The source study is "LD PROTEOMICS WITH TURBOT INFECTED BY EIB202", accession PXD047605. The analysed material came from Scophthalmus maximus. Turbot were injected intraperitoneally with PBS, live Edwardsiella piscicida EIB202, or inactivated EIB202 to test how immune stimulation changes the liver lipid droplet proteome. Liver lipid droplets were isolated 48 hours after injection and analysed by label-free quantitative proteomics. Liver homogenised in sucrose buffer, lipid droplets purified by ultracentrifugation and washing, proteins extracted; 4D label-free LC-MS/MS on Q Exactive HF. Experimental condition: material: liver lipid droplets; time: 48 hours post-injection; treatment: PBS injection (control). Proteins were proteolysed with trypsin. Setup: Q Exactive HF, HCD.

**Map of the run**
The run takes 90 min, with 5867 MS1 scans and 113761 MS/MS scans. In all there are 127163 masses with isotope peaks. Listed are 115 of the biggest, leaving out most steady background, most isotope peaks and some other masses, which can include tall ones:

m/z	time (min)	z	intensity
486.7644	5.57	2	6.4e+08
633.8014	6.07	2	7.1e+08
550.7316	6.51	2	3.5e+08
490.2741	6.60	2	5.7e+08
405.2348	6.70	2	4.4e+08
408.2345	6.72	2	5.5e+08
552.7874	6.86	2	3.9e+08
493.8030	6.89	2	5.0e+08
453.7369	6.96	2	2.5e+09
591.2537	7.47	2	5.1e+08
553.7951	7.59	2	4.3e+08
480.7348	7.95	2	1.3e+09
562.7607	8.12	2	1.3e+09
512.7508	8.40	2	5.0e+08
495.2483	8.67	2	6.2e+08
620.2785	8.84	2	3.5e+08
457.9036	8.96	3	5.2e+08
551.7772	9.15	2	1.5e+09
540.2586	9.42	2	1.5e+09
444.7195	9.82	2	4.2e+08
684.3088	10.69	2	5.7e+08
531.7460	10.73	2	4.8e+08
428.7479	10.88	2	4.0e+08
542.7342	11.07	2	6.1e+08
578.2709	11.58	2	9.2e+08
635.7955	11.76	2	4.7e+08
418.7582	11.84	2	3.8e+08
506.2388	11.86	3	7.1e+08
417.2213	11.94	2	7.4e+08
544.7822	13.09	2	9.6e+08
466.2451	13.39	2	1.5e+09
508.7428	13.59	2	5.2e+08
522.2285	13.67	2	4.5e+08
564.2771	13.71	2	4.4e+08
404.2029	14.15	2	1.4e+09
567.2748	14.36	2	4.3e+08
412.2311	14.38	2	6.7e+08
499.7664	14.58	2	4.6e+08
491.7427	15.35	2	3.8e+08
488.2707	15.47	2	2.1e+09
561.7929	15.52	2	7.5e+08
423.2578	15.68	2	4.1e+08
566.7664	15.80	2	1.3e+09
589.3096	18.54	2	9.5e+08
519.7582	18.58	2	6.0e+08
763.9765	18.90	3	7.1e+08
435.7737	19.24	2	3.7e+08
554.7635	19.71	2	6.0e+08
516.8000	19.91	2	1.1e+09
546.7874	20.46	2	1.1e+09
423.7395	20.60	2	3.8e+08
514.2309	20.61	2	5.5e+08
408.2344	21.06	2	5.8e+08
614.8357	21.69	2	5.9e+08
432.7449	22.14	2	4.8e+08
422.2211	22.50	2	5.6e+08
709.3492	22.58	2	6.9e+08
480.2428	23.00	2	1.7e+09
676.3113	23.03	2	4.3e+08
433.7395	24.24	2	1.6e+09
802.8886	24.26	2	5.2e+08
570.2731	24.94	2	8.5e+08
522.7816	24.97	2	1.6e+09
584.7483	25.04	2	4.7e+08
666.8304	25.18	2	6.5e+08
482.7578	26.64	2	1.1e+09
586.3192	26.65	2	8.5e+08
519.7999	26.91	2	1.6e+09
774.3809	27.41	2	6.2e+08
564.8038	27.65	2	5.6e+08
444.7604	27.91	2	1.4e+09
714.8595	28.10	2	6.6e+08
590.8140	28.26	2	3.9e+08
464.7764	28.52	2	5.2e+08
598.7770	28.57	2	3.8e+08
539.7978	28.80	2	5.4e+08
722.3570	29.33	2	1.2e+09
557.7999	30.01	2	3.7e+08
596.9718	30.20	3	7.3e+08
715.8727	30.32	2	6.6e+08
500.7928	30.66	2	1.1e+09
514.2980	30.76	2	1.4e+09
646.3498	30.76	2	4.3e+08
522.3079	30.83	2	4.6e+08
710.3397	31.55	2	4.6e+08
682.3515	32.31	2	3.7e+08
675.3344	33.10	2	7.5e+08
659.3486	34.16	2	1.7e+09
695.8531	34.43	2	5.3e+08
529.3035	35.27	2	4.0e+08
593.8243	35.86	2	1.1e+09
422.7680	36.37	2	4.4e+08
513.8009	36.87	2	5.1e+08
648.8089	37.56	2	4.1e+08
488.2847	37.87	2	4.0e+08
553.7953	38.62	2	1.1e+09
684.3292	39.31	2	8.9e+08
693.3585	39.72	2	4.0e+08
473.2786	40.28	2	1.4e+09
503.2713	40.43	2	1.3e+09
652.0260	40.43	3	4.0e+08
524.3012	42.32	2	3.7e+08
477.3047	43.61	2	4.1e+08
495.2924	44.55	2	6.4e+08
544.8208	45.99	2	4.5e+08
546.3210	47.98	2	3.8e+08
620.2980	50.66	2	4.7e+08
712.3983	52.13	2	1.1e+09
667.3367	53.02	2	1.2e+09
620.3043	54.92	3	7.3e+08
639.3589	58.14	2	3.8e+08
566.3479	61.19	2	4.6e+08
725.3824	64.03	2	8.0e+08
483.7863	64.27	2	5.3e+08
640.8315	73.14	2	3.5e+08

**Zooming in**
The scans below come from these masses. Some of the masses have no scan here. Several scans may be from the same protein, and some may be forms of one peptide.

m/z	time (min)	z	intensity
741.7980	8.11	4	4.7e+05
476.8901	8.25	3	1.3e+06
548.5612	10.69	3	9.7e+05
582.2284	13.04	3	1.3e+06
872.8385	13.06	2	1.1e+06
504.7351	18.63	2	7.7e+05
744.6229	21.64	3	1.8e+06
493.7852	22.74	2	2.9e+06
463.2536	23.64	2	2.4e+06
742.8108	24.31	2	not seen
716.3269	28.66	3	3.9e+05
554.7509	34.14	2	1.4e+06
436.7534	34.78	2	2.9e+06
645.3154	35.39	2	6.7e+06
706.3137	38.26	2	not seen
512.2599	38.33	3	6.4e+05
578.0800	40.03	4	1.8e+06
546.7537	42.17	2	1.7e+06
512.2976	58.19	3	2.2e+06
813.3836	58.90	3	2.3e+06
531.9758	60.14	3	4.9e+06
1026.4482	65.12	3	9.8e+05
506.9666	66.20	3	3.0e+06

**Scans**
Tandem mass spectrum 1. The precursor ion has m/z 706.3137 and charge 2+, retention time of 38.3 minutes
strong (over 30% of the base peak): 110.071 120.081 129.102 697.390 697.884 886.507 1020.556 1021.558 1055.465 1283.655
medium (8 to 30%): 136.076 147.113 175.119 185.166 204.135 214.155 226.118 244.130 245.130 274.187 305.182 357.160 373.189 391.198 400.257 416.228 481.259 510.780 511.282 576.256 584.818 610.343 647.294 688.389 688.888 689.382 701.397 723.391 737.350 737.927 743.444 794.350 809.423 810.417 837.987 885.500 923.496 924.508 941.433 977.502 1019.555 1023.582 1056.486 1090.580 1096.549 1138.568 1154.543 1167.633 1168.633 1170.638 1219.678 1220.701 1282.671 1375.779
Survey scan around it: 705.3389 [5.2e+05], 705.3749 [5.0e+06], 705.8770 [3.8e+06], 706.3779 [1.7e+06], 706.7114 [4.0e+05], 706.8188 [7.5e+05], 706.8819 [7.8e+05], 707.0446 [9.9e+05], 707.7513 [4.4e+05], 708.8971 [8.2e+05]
Marked peaks: imm. F at 120.081, y1 at 175.119, b3 at 357.160, y4 at 416.228, y5 at 576.256, y6 at 647.294, y8 at 941.433, y9 at 1055.465, y10 at 1154.543
Proposed sequence: C[+57.0215]PVNFFAC[+57.0215]PSGR (90%)
Source protein: EGF-like domain-containing protein (F2P81_011590, A0A6A4SW21)

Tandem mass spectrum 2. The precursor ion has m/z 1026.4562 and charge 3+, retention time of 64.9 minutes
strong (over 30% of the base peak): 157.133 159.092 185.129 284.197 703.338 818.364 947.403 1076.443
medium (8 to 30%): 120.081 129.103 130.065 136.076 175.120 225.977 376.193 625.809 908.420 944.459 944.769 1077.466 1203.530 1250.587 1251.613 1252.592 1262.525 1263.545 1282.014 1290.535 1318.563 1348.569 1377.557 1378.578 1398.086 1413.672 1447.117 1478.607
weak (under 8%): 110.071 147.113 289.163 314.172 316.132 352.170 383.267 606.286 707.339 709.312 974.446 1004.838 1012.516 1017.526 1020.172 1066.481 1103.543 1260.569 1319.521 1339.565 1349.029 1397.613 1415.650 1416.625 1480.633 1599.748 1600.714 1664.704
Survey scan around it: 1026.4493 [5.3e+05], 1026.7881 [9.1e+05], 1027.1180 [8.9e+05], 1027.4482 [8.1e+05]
Marked peaks: imm. H at 110.071, imm. Y at 136.076, a2 at 157.133, imm. W at 159.092, y1 at 175.120, b2 at 185.129, b3 at 284.197, y2 at 289.163, int VVD at 314.172, int WE at 316.132, y6²⁺ at 352.170, y3 at 376.193, b4 at 383.267, y5 at 606.286, b11²⁺ at 625.809, y6 at 703.338, b12²⁺ at 707.339, y7 at 818.364, b15²⁺ at 908.420, y8 at 947.403, y9 at 1076.443, b11 at 1250.587, y10 at 1262.525, y20-NH3²⁺ at 1282.014, y20²⁺ at 1290.535, y11 at 1377.557, b12 at 1413.672, y23²⁺ at 1447.117, y12 at 1478.607, b13 at 1599.748, y13 at 1664.704
Proposed sequence: AIVVDPQHGWM[+15.9949]YWTDWEEDPTESNR (99%)
Source protein: EGF-like domain-containing protein (F2P81_011590, A0A6A4SW21)

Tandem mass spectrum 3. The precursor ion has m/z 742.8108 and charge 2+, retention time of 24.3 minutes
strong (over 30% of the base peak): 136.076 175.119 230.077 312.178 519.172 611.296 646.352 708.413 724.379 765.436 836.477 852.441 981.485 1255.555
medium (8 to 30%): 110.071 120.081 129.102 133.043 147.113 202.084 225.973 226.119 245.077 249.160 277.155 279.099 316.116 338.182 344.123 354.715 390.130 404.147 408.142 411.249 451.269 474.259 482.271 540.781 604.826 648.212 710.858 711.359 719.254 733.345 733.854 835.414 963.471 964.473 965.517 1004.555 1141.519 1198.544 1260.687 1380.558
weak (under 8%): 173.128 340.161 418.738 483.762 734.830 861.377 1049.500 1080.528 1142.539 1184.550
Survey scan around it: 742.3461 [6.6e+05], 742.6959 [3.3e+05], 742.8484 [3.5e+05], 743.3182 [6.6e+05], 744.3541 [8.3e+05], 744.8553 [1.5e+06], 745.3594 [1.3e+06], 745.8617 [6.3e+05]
Marked peaks: imm. C(cam) at 133.043, imm. Y at 136.076, y1 at 175.119, a2 at 202.084, b2 at 230.077, y2 at 338.182, b4 at 344.123, y3 at 451.269, y4 at 611.296, y5 at 724.379, y6-NH3 at 835.414, y6 at 852.441, y7-H2O at 963.471, y7-NH3 at 964.473, y7 at 981.485, y8 at 1141.519, y9 at 1198.544, y10 at 1255.555
Proposed sequence: NN[+0.9840]GGC[+57.0215]EQLC[+57.0215]LYR (70%); or N[+0.9840]NGGC[+57.0215]EQLC[+57.0215]LYR (15%)
The doubt is over which residue is modified.
Source protein: EGF-like domain-containing protein (F2P81_011590, A0A6A4SW21)

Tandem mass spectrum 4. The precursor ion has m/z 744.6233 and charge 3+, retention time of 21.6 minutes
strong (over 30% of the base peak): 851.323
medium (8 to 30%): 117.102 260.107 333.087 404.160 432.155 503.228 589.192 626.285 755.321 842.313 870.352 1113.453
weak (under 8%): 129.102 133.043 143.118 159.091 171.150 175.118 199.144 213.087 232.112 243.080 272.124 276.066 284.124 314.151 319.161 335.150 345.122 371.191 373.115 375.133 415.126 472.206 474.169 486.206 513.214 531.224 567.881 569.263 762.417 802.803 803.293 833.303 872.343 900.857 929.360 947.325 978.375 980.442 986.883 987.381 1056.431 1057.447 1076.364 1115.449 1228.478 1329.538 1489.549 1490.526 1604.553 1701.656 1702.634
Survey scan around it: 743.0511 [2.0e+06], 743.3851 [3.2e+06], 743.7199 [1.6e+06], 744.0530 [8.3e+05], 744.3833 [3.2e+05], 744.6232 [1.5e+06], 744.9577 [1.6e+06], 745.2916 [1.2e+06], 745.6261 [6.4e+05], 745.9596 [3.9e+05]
Marked peaks: imm. C(cam) at 133.043, imm. W at 159.091, y1 at 175.118, int PD at 213.087, a2 at 232.112, b2 at 260.107, int DGV at 272.124, int C[+57.0215]D at 276.066, int EGP at 284.124, int C[+57.0215]DG at 333.087, y2 at 335.150, int PDC[+57.0215] at 373.115, b3 at 375.133, a4 at 404.160, b4 at 432.155, y3 at 472.206, int PDC[+57.0215]T at 474.169, a5 at 503.228, b5-H2O at 513.214, b5 at 531.224, y4 at 569.263, int PDC[+57.0215]TD at 589.192, y5 at 626.285, y6 at 755.321, y13²⁺ at 802.803, y14-H2O²⁺ at 842.313, y14²⁺ at 851.323, y7 at 870.352, y15²⁺ at 900.857, y16²⁺ at 929.360, y17-NH3²⁺ at 978.375, y17²⁺ at 986.883, y17²⁺+i at 987.381, y8 at 1056.431, y9 at 1113.453, y10 at 1228.478, y11 at 1329.538, y12 at 1489.549, y14 at 1701.656
Proposed sequence: VC[+57.0215]DGVPDC[+57.0215]TDGWDEGPHC[+57.0215]R (99%)
Source protein: EGF-like domain-containing protein (F2P81_011590, A0A6A4SW21)

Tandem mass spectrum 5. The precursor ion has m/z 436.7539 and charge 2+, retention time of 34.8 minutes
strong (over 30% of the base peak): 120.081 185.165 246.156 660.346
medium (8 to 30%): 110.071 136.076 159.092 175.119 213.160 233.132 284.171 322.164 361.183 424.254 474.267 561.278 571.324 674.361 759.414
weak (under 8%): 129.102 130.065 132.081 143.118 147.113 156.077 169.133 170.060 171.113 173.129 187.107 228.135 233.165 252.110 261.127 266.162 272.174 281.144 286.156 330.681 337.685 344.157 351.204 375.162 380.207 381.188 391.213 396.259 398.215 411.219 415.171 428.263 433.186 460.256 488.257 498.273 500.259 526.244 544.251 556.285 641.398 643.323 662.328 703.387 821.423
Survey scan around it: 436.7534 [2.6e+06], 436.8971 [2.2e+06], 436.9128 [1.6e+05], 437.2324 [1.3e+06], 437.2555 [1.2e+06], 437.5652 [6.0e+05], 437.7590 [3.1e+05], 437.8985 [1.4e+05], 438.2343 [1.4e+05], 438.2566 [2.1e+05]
Marked peaks: imm. W at 159.092, y1 at 175.119, a2 at 185.165, b2 at 213.160, y2 at 246.156, int VW at 286.156, y5-NH3²⁺ at 322.164, y3-NH3 at 344.157, y3 at 361.183, y6²⁺ at 380.207, y4 at 474.267, y5-NH3 at 643.323, y5 at 660.346, y6 at 759.414
Proposed sequence: IVWIDAR (99%)
Source protein: EGF-like domain-containing protein (F2P81_011590, A0A6A4SW21)
Likely also present: M[+15.9949]IGGLFIYNHK/3 at m/z 436.90, with y1 at 147.113, b2 at 261.127, y2 at 284.171, y3 at 398.215, b5 at 488.257, y4 at 561.278, y5 at 674.361

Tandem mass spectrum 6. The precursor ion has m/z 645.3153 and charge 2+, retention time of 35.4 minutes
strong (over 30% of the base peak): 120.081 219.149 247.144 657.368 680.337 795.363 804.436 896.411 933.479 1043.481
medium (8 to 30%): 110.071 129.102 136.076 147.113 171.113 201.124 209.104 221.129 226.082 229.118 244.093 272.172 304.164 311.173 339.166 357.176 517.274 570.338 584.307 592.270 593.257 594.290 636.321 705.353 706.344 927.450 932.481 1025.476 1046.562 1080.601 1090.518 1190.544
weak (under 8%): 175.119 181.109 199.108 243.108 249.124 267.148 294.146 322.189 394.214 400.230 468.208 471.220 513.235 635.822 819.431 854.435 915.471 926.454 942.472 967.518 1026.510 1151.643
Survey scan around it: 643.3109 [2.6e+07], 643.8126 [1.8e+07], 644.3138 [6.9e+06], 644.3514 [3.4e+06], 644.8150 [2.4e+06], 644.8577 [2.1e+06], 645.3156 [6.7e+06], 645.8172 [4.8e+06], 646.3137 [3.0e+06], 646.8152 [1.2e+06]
Marked peaks: imm. F at 120.081, imm. Y at 136.076, int TP-CO at 171.113, y1 at 175.119, int TP at 199.108, a2 at 219.149, int FT-CO at 221.129, b2 at 247.144, int FT at 249.124, y2 at 272.172, b3 at 394.214, y9-H2O²⁺ at 513.235, y5 at 517.274, y6 at 680.337, y7 at 795.363, y8 at 896.411, y9-H2O at 1025.476, y9 at 1043.481, y10 at 1190.544
Proposed sequence: VFFTDYGSTPR (99%)
Source protein: EGF-like domain-containing protein (F2P81_011590, A0A6A4SW21)

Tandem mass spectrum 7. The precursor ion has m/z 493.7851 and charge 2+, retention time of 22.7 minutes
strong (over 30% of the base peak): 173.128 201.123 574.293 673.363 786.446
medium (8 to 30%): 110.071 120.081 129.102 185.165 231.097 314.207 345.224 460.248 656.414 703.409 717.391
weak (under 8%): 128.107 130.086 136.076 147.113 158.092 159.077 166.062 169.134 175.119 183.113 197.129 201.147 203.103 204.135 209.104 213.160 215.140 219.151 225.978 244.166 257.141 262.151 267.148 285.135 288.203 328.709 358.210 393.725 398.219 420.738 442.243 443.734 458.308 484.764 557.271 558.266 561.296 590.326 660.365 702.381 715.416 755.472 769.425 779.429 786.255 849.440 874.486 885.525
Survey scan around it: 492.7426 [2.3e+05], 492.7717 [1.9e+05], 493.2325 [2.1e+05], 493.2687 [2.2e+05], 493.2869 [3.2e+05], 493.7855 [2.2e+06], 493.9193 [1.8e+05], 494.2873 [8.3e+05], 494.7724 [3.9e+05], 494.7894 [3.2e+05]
Marked peaks: y1-NH3 at 158.092, a2 at 173.128, y1 at 175.119, b2-H2O at 183.113, int VL-CO at 185.165, b2 at 201.123, int VL at 213.160, y2 at 288.203, b3 at 314.207, y3 at 345.224, y7²⁺ at 393.725, y4-H2O at 442.243, y4 at 460.248, y5-NH3 at 557.271, y5 at 574.293, y6 at 673.363, y7-NH3 at 769.425, y7 at 786.446
Proposed sequence: TVLVNN[+0.9840]GLR (98%)
Source protein: EGF-like domain-containing protein (F2P81_011590, A0A6A4SW21)

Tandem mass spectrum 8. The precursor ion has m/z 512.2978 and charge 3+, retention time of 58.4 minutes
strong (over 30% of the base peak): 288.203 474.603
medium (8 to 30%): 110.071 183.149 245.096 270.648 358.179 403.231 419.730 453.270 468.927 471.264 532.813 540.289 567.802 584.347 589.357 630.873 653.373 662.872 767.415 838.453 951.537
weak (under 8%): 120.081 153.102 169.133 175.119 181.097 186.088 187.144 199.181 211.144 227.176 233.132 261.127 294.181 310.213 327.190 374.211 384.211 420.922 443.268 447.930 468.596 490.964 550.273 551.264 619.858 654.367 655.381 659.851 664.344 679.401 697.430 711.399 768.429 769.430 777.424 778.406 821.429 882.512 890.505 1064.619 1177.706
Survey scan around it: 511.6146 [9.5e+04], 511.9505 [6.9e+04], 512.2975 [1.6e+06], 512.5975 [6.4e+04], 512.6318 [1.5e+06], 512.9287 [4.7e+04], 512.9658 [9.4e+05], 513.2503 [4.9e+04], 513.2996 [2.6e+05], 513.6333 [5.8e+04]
Marked peaks: imm. H at 110.071, y1 at 175.119, a2 at 183.149, int AN at 186.088, int LL-CO at 199.181, b2 at 211.144, int LL at 227.176, int M[+15.9949]L-CO at 233.132, int PM[+15.9949] at 245.096, int M[+15.9949]L at 261.127, y4²⁺ at 270.648, y2 at 288.203, b3-CH4SO at 294.181, y5²⁺ at 327.190, b3 at 358.179, int M[+15.9949]LL at 374.211, y6²⁺ at 384.211, y3 at 403.231, y7²⁺ at 419.730, a4 at 443.268, b4 at 471.264, y12³⁺ at 474.603, prec-CH4SO³⁺ at 490.964, y9²⁺ at 532.813, y4 at 540.289, b5 at 584.347, y10²⁺ at 589.357, y11-CH4SO²⁺ at 630.873, y5 at 653.373, int PM[+15.9949]LLIA at 655.381, y11²⁺ at 662.872, y12-CH4SO²⁺ at 679.401, b6 at 697.430, y12²⁺ at 711.399, y6 at 767.415, y7-NH3 at 821.429, y7 at 838.453, b8 at 882.512, y8 at 951.537, y9 at 1064.619, y10 at 1177.706
Proposed sequence: LPM[+15.9949]LLIANLHDIR (99%)
Source protein: EGF-like domain-containing protein (F2P81_011590, A0A6A4SW21)

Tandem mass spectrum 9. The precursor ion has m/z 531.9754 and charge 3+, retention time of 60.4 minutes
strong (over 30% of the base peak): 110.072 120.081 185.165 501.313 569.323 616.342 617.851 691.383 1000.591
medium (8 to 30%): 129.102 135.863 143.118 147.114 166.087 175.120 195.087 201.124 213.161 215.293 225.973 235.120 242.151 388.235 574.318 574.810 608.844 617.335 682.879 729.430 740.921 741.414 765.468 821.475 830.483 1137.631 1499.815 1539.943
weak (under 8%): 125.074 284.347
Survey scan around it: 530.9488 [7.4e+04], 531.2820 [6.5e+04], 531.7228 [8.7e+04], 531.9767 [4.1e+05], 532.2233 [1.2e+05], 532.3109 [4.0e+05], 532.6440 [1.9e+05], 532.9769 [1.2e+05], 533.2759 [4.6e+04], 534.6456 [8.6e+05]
Marked peaks: imm. H at 110.072, imm. F at 120.081, y1 at 175.120, a2 at 185.165, int HG at 195.087, b2 at 213.161, int PH at 235.120, y3 at 388.235, y4 at 501.313, y10²⁺ at 569.323, y11-H2O²⁺ at 608.844, y5 at 616.342, y11²⁺ at 617.851, y12-NH3²⁺ at 682.879, y12²⁺ at 691.383, y6 at 729.430, y13²⁺ at 740.921, y7 at 830.483, y9 at 1000.591, y10 at 1137.631
Proposed sequence: IVFPHGITLDLVNR (99%)
Source protein: EGF-like domain-containing protein (F2P81_011590, A0A6A4SW21)

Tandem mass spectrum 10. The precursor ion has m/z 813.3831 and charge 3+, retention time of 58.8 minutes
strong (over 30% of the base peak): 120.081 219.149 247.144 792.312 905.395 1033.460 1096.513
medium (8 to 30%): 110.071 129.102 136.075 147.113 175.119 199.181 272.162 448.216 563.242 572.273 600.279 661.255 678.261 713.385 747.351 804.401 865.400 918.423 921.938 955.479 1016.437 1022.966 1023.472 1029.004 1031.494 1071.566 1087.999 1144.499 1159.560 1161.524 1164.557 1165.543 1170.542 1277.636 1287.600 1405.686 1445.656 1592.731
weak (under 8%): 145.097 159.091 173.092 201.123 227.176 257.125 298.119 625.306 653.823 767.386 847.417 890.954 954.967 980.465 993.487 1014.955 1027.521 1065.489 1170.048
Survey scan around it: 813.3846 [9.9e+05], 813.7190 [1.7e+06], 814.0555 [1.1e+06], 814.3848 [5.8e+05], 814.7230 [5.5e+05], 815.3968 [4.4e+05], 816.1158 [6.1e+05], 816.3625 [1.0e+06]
Marked peaks: imm. H at 110.071, imm. F at 120.081, y1 at 175.119, a2 at 219.149, b2 at 247.144, int QQ at 257.125, y4 at 448.216, y5 at 563.242, y6-NH3 at 661.255, y6 at 678.261, b13²⁺ at 767.386, y7 at 792.312, y15²⁺ at 865.400, y8 at 905.395, y16²⁺ at 921.938, b8 at 993.487, y9-NH3 at 1016.437, y18²⁺ at 1022.966, y18²⁺+i at 1023.472, y9 at 1033.460, y19-NH3²⁺ at 1087.999, y19²⁺ at 1096.513, y10-NH3 at 1144.499, y10 at 1161.524, b10 at 1164.557, y20²⁺ at 1170.048, y20²⁺+i at 1170.542, b11 at 1277.636, b12 at 1405.686, y13 at 1445.656, y14 at 1592.731
Proposed sequence: VFFSDIHFGNIQQINDDGTDR (99%)
Source protein: EGF-like domain-containing protein (F2P81_011590, A0A6A4SW21)

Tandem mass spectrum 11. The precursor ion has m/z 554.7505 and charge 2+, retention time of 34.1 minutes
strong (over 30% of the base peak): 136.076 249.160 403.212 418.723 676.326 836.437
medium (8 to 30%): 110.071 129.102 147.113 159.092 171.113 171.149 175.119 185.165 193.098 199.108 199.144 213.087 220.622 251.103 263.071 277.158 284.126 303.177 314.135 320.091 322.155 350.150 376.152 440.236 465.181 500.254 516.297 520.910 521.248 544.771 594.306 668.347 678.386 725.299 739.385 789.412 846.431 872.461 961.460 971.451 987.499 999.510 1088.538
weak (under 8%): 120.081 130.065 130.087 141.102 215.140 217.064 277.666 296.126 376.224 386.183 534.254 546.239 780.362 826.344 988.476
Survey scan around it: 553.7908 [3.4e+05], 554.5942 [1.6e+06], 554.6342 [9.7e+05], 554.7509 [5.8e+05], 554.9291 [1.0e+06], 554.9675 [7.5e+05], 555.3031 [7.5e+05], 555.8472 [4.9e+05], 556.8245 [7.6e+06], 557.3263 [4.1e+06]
Marked peaks: y1 at 175.119, b2 at 263.071, b3 at 320.091, y3-NH3 at 386.183, y3 at 403.212, y4 at 516.297, prec-NH3²⁺ at 546.239, y5 at 676.326, y6 at 789.412, y7 at 846.431, y8 at 961.460
Proposed sequence: M[+15.9949]DGLC[+57.0215]IPMR (99%)
Source protein: EGF-like domain-containing protein (F2P81_011590, A0A6A4SW21)
Likely also present: TPDYWYPADLHQR/3 at m/z 554.60, with b2 at 199.108, y2 at 303.177, b3 at 314.135, y3 at 440.236, y5 at 668.347, y6 at 739.385, b6 at 826.344, y7 at 836.437

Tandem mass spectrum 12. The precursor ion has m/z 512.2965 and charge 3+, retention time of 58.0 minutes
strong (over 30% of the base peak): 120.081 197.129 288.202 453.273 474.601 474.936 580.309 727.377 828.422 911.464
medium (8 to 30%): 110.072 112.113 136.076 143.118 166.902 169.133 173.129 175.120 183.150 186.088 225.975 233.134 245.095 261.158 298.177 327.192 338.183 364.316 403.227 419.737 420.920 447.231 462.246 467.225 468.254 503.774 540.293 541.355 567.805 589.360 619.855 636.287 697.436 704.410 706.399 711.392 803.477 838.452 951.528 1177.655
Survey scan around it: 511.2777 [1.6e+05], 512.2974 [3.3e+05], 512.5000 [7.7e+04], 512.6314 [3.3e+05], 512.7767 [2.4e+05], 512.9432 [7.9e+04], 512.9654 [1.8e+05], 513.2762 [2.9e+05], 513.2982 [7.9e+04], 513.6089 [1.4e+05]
The same precursor as scan 8 and at about the same time. The peaks in common include that scan's y4, y5²⁺, y7, y7²⁺, y8, y10²⁺, y12²⁺ and y12³⁺.
Marked peaks: imm. H at 110.072, y1 at 175.120, a2 at 183.150, y2 at 288.202, y5²⁺ at 327.192, y3 at 403.227, y7²⁺ at 419.737, y12³⁺ at 474.601, y12³⁺+i at 474.936, y4 at 540.293, y10²⁺ at 589.360, b6 at 697.436, y12²⁺ at 711.392, y7 at 838.452, y8 at 951.528
Proposed sequence: LPM[+15.9949]LLIANLHDIR (99%)
Source protein: EGF-like domain-containing protein (F2P81_011590, A0A6A4SW21)

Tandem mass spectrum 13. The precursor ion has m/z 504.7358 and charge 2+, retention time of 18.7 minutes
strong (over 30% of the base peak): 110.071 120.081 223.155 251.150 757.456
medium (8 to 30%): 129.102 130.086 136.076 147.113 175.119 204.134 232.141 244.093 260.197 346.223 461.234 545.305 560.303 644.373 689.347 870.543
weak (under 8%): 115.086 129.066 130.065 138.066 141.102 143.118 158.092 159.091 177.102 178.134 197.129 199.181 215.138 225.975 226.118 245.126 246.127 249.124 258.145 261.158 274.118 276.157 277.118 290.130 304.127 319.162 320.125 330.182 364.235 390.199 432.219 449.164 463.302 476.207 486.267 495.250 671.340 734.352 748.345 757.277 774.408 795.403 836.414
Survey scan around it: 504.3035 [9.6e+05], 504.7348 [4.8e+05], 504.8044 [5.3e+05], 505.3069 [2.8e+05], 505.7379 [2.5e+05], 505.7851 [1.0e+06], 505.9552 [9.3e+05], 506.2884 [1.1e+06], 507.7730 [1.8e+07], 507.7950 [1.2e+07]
Marked peaks: imm. F at 120.081, y1-H2O at 129.102, y1-NH3 at 130.086, y1 at 147.113, y2 at 204.134, int ADG at 244.093, y3 at 319.162, b3 at 320.125, y4 at 390.199, b4 at 449.164, y5 at 461.234, y6 at 560.303, y7-H2O at 671.340, y7 at 689.347, y8 at 836.414
Proposed sequence: N[+0.9840]GFEVAADGK (98%)
Source protein: EGF-like domain-containing protein (F2P81_011590, A0A6A4SW21)

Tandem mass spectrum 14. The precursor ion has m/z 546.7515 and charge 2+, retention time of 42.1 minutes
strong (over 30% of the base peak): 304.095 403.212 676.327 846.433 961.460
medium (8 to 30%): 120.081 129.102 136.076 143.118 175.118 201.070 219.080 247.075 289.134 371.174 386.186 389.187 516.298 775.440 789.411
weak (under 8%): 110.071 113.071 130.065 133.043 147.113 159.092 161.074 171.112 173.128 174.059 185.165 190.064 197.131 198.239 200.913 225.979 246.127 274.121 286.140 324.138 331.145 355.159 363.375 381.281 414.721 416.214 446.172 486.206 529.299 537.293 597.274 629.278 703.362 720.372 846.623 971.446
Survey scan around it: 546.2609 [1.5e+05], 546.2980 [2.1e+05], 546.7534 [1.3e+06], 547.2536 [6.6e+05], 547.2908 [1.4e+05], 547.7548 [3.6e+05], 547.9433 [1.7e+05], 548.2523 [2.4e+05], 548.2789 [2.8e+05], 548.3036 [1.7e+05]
Relative to scan 11, this peptide measures about 16.00 Da lighter. Shared peaks include scan 11's y1, y3, y4, y5, y6, y7 and y8. Moved by the same mass: that scan's b2 to 247.075, b3 to 304.095.
Marked peaks: imm. C(cam) at 133.043, int GL-CO at 143.118, int GL at 171.112, y1 at 175.118, a2 at 219.080, int LC[+57.0215]-CO at 246.127, b2 at 247.075, int LC[+57.0215] at 274.121, int DGL at 286.140, y2-NH3 at 289.134, b3 at 304.095, int GLC[+57.0215] at 331.145, int C[+57.0215]IP at 371.174, y3-NH3 at 386.186, y3 at 403.212, int DGLC[+57.0215] at 446.172, y4 at 516.298, y5 at 676.327, y6 at 789.411, y7 at 846.433, y8 at 961.460
Proposed sequence: MDGLC[+57.0215]IPMR (99%)
Source protein: EGF-like domain-containing protein (F2P81_011590, A0A6A4SW21)

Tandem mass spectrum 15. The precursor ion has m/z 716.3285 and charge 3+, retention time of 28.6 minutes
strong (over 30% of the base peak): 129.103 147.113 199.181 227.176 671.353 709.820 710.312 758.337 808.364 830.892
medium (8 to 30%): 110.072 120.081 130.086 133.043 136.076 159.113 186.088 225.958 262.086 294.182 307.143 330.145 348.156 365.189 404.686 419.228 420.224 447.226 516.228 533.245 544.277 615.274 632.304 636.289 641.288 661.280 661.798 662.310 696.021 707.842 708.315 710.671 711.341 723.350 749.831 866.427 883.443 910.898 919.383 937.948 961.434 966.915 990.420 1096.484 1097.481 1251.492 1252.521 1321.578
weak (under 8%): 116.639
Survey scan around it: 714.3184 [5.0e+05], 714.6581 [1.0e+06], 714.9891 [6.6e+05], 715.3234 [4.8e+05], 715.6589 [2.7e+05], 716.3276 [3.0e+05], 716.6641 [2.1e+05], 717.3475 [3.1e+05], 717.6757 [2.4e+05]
Marked peaks: imm. F at 120.081, y1-H2O at 129.103, y1-NH3 at 130.086, imm. C(cam) at 133.043, imm. Y at 136.076, y1 at 147.113, b2 at 186.088, int VPP at 294.182, y2 at 307.143, int PSY-H2O at 330.145, int PSY at 348.156, y7²⁺ at 404.686, int PPPQ at 420.224, int PSYV at 447.226, b5 at 533.245, int PSYVP at 544.277, b6-NH3 at 615.274, b6 at 632.304, y5-H2O at 636.289, y11²⁺ at 661.280, int PPPQC[+57.0215]Q at 708.315, y12²⁺ at 709.820, prec-H2O³⁺ at 710.312, b7-H2O at 711.341, y13-NH3²⁺ at 749.831, y13²⁺ at 758.337, y7 at 808.364, y8-NH3 at 919.383, y11 at 1321.578
Proposed sequence: ANPSYVPPPQC[+57.0215]QPGEFAC[+57.0215]K (90%)
Source protein: EGF-like domain-containing protein (F2P81_011590, A0A6A4SW21)

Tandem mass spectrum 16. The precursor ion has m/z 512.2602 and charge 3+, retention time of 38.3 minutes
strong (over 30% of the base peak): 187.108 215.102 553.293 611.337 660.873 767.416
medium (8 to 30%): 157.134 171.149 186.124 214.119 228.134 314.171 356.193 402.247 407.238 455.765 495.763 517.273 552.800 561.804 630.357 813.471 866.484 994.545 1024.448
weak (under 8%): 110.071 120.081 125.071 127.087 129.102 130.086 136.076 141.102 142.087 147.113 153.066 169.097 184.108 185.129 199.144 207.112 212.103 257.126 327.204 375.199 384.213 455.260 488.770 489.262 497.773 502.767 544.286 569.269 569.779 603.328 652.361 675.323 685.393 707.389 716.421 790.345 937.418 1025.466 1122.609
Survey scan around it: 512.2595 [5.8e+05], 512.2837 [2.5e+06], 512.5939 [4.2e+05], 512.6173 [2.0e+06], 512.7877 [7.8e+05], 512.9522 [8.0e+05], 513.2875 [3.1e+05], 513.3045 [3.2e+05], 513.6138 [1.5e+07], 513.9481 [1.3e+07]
Marked peaks: imm. H at 110.071, imm. F at 120.081, y1-H2O at 129.102, y1-NH3 at 130.086, imm. Y at 136.076, y1 at 147.113, a2 at 186.124, y2-NH3 at 187.108, b2 at 214.119, b3 at 327.204, y5 at 375.199, y11²⁺ at 569.269, y7 at 675.323, y8 at 790.345, y9 at 937.418, y10 at 1024.448
Proposed sequence: NVIALSFDYHGGGGK (99%)
Source protein: EGF-like domain-containing protein (F2P81_011590, A0A6A4SW21)
Likely also present: DVVVQQVHIDGLGR/3 at m/z 512.28, with b2 at 215.102, b3 at 314.171, y4 at 402.247, y5 at 517.273, y6 at 630.357, y7 at 767.416, y8 at 866.484, y9 at 994.545, y10 at 1122.609

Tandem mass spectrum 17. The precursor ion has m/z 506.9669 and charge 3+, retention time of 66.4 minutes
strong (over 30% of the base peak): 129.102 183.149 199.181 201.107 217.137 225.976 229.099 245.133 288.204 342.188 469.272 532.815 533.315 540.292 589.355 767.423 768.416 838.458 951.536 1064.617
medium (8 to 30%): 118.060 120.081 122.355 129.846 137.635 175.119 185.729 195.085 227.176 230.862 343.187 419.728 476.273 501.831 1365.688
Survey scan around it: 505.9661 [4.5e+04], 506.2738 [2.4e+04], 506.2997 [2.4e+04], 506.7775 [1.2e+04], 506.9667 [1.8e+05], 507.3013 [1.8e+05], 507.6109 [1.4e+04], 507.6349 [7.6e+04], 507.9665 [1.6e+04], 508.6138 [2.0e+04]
Compared with scan 12, the neutral mass is about 15.99 Da lighter. Shared peaks include that scan's y1, y2, y4, y7, y7²⁺, y8 and y10²⁺. Moved by the same mass, divided by the ion's charge: that scan's y12³⁺ to 469.272.
Marked peaks: y1 at 175.119, a2 at 183.149, int LL-CO at 199.181, int PM-CO at 201.107, int ML-CO at 217.137, int LL at 227.176, int PM at 229.099, int ML at 245.133, y2 at 288.204, b3 at 342.188, y7²⁺ at 419.728, y12³⁺ at 469.272, y8²⁺ at 476.273, y9²⁺ at 532.815, y9²⁺+i at 533.315, y4 at 540.292, y10²⁺ at 589.355, y6 at 767.423, y7 at 838.458, y8 at 951.536, y9 at 1064.617
Proposed sequence: LPMLLIANLHDIR (99%)
Source protein: EGF-like domain-containing protein (F2P81_011590, A0A6A4SW21)

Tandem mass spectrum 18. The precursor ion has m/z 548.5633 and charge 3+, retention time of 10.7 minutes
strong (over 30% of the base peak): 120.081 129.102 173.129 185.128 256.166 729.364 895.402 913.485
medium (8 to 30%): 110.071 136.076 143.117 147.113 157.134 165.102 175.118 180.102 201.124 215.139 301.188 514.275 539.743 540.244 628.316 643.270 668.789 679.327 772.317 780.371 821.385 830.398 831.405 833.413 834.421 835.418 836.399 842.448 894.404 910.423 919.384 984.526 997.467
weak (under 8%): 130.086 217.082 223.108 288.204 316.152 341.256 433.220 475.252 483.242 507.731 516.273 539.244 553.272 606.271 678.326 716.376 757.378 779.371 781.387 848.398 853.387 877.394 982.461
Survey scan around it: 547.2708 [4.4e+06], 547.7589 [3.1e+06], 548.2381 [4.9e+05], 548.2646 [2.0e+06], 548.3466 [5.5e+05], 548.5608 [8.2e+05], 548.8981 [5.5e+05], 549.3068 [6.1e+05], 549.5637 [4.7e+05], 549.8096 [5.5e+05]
Marked peaks: imm. H at 110.071, imm. F at 120.081, y1 at 175.118, y4 at 483.242, y5 at 643.270, y11²⁺ at 668.789, y6 at 772.317, y7 at 919.384
Proposed sequence: FC[+57.0215]TSTQFEC[+57.0215]GNHR (90%)
Source protein: EGF-like domain-containing protein (F2P81_011590, A0A6A4SW21)

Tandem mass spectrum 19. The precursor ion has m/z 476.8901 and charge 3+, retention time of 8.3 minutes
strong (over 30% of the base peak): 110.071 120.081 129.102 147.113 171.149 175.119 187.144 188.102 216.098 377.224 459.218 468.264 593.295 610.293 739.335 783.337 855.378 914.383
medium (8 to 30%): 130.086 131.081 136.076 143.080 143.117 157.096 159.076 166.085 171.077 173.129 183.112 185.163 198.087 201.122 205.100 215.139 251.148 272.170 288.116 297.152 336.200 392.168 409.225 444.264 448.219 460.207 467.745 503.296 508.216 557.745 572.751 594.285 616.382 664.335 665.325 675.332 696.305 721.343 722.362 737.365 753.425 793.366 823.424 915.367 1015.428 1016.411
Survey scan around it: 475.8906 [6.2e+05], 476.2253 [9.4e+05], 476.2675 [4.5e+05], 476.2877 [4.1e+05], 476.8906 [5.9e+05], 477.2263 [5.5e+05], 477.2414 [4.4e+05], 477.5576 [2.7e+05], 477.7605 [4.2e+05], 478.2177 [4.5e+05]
Marked peaks: imm. H at 110.071, y1 at 175.119, a2 at 188.102, b2-H2O at 198.087, b2 at 216.098, y2 at 272.170, b3-H2O at 297.152, y7²⁺ at 392.168, y3 at 409.225, y9²⁺ at 508.216, y10²⁺ at 557.745, y6 at 696.305, y7 at 783.337, y8 at 914.383, y9 at 1015.428
Proposed sequence: NTVVTMSGDDHPR (99%)
Source protein: EGF-like domain-containing protein (F2P81_011590, A0A6A4SW21)

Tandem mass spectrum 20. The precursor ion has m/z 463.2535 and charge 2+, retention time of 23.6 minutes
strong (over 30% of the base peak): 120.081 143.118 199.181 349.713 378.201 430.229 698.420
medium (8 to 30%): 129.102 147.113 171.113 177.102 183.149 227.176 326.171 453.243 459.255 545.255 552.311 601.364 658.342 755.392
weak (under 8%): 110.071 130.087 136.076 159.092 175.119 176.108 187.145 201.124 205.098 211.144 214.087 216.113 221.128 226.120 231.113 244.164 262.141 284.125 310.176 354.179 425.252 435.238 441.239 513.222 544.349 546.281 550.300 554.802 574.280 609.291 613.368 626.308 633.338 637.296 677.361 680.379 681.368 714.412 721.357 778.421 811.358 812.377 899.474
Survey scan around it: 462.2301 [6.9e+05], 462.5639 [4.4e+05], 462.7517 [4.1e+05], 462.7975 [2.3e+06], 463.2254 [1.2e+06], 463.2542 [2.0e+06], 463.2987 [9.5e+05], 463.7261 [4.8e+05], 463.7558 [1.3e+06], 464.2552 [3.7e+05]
Marked peaks: y1-H2O at 129.102, y1-NH3 at 130.087, a2 at 143.118, y1 at 147.113, b2 at 171.113, y2 at 262.141, int DPA at 284.125, int PLD at 326.171, y7²⁺ at 378.201, y4 at 430.229, y5 at 545.255, int PLDPAD at 609.291, y6 at 658.342, y7 at 755.392
Proposed sequence: GIPLDPADK (99%)
Source protein: EGF-like domain-containing protein (F2P81_011590, A0A6A4SW21)

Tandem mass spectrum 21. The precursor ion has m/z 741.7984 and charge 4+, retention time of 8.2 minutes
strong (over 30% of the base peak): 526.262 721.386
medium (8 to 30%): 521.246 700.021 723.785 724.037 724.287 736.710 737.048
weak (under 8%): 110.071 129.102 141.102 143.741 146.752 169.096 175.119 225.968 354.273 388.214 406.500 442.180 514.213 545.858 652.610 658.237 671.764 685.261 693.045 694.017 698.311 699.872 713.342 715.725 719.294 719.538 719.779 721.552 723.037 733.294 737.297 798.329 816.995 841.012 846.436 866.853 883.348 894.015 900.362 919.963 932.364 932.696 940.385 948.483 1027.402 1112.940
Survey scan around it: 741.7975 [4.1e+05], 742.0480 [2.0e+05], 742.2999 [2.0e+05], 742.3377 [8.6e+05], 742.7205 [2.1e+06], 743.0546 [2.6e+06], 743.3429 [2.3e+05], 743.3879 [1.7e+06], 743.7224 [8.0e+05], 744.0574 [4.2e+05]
Marked peaks: imm. H at 110.071, a2 at 141.102, b2 at 169.096, y1 at 175.119, y6²⁺ at 442.180, y8²⁺ at 514.213, y4 at 658.237, y24⁴⁺ at 723.785, y24⁴⁺+i at 724.037, y24⁴⁺+2i at 724.287, prec-H2O⁴⁺ at 737.048, prec-NH3⁴⁺ at 737.297, y13²⁺ at 798.329, y20³⁺ at 816.995, y14²⁺ at 866.853, y6 at 883.348, y22³⁺ at 894.015, b16²⁺ at 900.362, y23³⁺ at 932.364, y23³⁺+i at 932.696, y7 at 940.385, y8 at 1027.402, y18²⁺ at 1112.940
Proposed sequence: APDC[+57.0215]ASHGC[+57.0215]QFHC[+57.0215]AVTHSGPQC[+57.0215]YC[+57.0215]R selected as M+1 (99%)
Source protein: EGF-like domain-containing protein (F2P81_011590, A0A6A4SW21)

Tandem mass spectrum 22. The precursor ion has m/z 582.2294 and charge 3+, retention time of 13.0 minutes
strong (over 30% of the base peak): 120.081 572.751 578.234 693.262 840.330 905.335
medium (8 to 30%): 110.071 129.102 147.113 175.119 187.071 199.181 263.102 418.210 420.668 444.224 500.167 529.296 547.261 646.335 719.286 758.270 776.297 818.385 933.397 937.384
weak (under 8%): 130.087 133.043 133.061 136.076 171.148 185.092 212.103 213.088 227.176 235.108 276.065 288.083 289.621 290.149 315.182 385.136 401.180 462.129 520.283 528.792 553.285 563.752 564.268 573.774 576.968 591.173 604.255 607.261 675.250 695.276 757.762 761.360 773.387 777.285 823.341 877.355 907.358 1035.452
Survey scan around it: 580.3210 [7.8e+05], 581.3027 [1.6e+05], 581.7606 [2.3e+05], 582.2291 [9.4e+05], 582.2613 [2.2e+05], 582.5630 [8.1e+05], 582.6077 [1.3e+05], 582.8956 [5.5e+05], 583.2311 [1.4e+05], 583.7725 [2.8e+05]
Marked peaks: imm. F at 120.081, imm. C(cam) at 133.043, y1 at 175.119, int GE at 187.071, int FD-CO at 235.108, int FD at 263.102, int C[+57.0215]D at 276.065, y4²⁺ at 289.621, y2 at 290.149, b2 at 315.182, y3-NH3 at 401.180, y6²⁺ at 420.668, b3 at 444.224, int EC[+57.0215]DG at 462.129, y4 at 578.234, b4 at 604.255, y5-H2O at 675.250, y5 at 693.262, b5 at 719.286, b6 at 776.297, y6 at 840.330
Proposed sequence: KWEC[+57.0215]DGEFDC[+57.0215]QDR (99%)
Source protein: EGF-like domain-containing protein (F2P81_011590, A0A6A4SW21)

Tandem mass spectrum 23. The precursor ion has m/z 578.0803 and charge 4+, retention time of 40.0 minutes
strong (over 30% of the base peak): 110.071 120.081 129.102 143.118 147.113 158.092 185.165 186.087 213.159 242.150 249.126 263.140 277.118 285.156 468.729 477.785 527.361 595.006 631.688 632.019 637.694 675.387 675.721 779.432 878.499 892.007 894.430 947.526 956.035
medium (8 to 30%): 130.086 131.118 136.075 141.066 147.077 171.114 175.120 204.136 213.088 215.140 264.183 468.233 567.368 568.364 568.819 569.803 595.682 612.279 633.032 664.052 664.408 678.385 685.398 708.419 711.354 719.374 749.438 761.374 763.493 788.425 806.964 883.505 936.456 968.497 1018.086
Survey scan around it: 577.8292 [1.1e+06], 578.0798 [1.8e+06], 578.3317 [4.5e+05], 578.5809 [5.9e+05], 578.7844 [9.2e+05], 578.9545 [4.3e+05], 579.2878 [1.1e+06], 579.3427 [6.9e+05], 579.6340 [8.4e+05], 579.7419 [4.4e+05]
Marked peaks: imm. H at 110.071, y1-H2O at 129.102, y1-NH3 at 130.086, int AV-CO at 143.118, y1 at 147.113, a2 at 158.092, int AV at 171.114, int VI-CO at 185.165, b2 at 186.087, y2 at 204.136, int VI at 213.159, int IQ at 242.150, y5²⁺ at 264.183, b3 at 285.156, y5 at 527.361, y16³⁺ at 595.006, y17³⁺ at 637.694, y6 at 664.408, y18³⁺ at 675.387, y18³⁺+i at 675.721, b7-H2O at 678.385, y12²⁺ at 685.398, y19³⁺ at 708.419, y13²⁺ at 749.438, y7 at 763.493, y14²⁺ at 806.964, y16-NH3²⁺ at 883.505, y16²⁺ at 892.007, y17-NH3²⁺ at 947.526, y17²⁺ at 956.035
Proposed sequence: NAVIQGLDKPHC[+57.0215]LVVHPLLGK selected as M+1 (99%)
Source protein: EGF-like domain-containing protein (F2P81_011590, A0A6A4SW21)

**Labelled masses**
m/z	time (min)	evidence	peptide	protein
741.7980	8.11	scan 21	APDC[+57.0215]ASHGC[+57.0215]QFHC[+57.0215]AVTHSGPQC[+57.0215]YC[+57.0215]R selected as M+1	EGF-like domain-containing protein (A0A6A4SW21)
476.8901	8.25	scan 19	NTVVTMSGDDHPR	EGF-like domain-containing protein (A0A6A4SW21)
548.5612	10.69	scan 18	FC[+57.0215]TSTQFEC[+57.0215]GNHR	EGF-like domain-containing protein (A0A6A4SW21)
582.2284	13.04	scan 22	KWEC[+57.0215]DGEFDC[+57.0215]QDR	EGF-like domain-containing protein (A0A6A4SW21)
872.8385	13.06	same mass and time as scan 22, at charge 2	KWEC[+57.0215]DGEFDC[+57.0215]QDR	EGF-like domain-containing protein (A0A6A4SW21)
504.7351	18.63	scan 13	N[+0.9840]GFEVAADGK	EGF-like domain-containing protein (A0A6A4SW21)
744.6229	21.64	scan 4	VC[+57.0215]DGVPDC[+57.0215]TDGWDEGPHC[+57.0215]R	EGF-like domain-containing protein (A0A6A4SW21)
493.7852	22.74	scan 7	TVLVNN[+0.9840]GLR	EGF-like domain-containing protein (A0A6A4SW21)
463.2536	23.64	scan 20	GIPLDPADK	EGF-like domain-containing protein (A0A6A4SW21)
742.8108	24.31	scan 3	NN[+0.9840]GGC[+57.0215]EQLC[+57.0215]LYR (site uncertain)	EGF-like domain-containing protein (A0A6A4SW21)
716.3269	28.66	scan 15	ANPSYVPPPQC[+57.0215]QPGEFAC[+57.0215]K	EGF-like domain-containing protein (A0A6A4SW21)
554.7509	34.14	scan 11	M[+15.9949]DGLC[+57.0215]IPMR	EGF-like domain-containing protein (A0A6A4SW21)
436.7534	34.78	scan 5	IVWIDAR	EGF-like domain-containing protein (A0A6A4SW21)
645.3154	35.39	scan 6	VFFTDYGSTPR	EGF-like domain-containing protein (A0A6A4SW21)
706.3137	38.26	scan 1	C[+57.0215]PVNFFAC[+57.0215]PSGR	EGF-like domain-containing protein (A0A6A4SW21)
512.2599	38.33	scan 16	NVIALSFDYHGGGGK	EGF-like domain-containing protein (A0A6A4SW21)
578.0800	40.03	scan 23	NAVIQGLDKPHC[+57.0215]LVVHPLLGK selected as M+1	EGF-like domain-containing protein (A0A6A4SW21)
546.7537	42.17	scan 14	MDGLC[+57.0215]IPMR	EGF-like domain-containing protein (A0A6A4SW21)
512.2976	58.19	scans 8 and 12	LPM[+15.9949]LLIANLHDIR	EGF-like domain-containing protein (A0A6A4SW21)
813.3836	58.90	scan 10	VFFSDIHFGNIQQINDDGTDR	EGF-like domain-containing protein (A0A6A4SW21)
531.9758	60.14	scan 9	IVFPHGITLDLVNR	EGF-like domain-containing protein (A0A6A4SW21)
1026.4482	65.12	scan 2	AIVVDPQHGWM[+15.9949]YWTDWEEDPTESNR	EGF-like domain-containing protein (A0A6A4SW21)
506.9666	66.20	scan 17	LPMLLIANLHDIR	EGF-like domain-containing protein (A0A6A4SW21)

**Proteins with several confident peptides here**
- Scans 1, 2, 3, 4, 5, 6, 7, 8, 9, 10, 11, 12, 13, 14, 15, 16, 17, 18, 19, 20, 21, 22 and 23: 20 peptides of EGF-like domain-containing protein (F2P81_011590, A0A6A4SW21). These scans cover residues 97-115, 118-152, 204-216, 342-352, 371-384, 657-681, 844-862, 1071-1079, 1447-1453, 1694-1714, 1900-1908, 2158-2169, 2231-2245, 2250-2270, 2318-2330, 2691-2702, 2728-2740, 2872-2884 and 3133-3141 of its 4552 residues.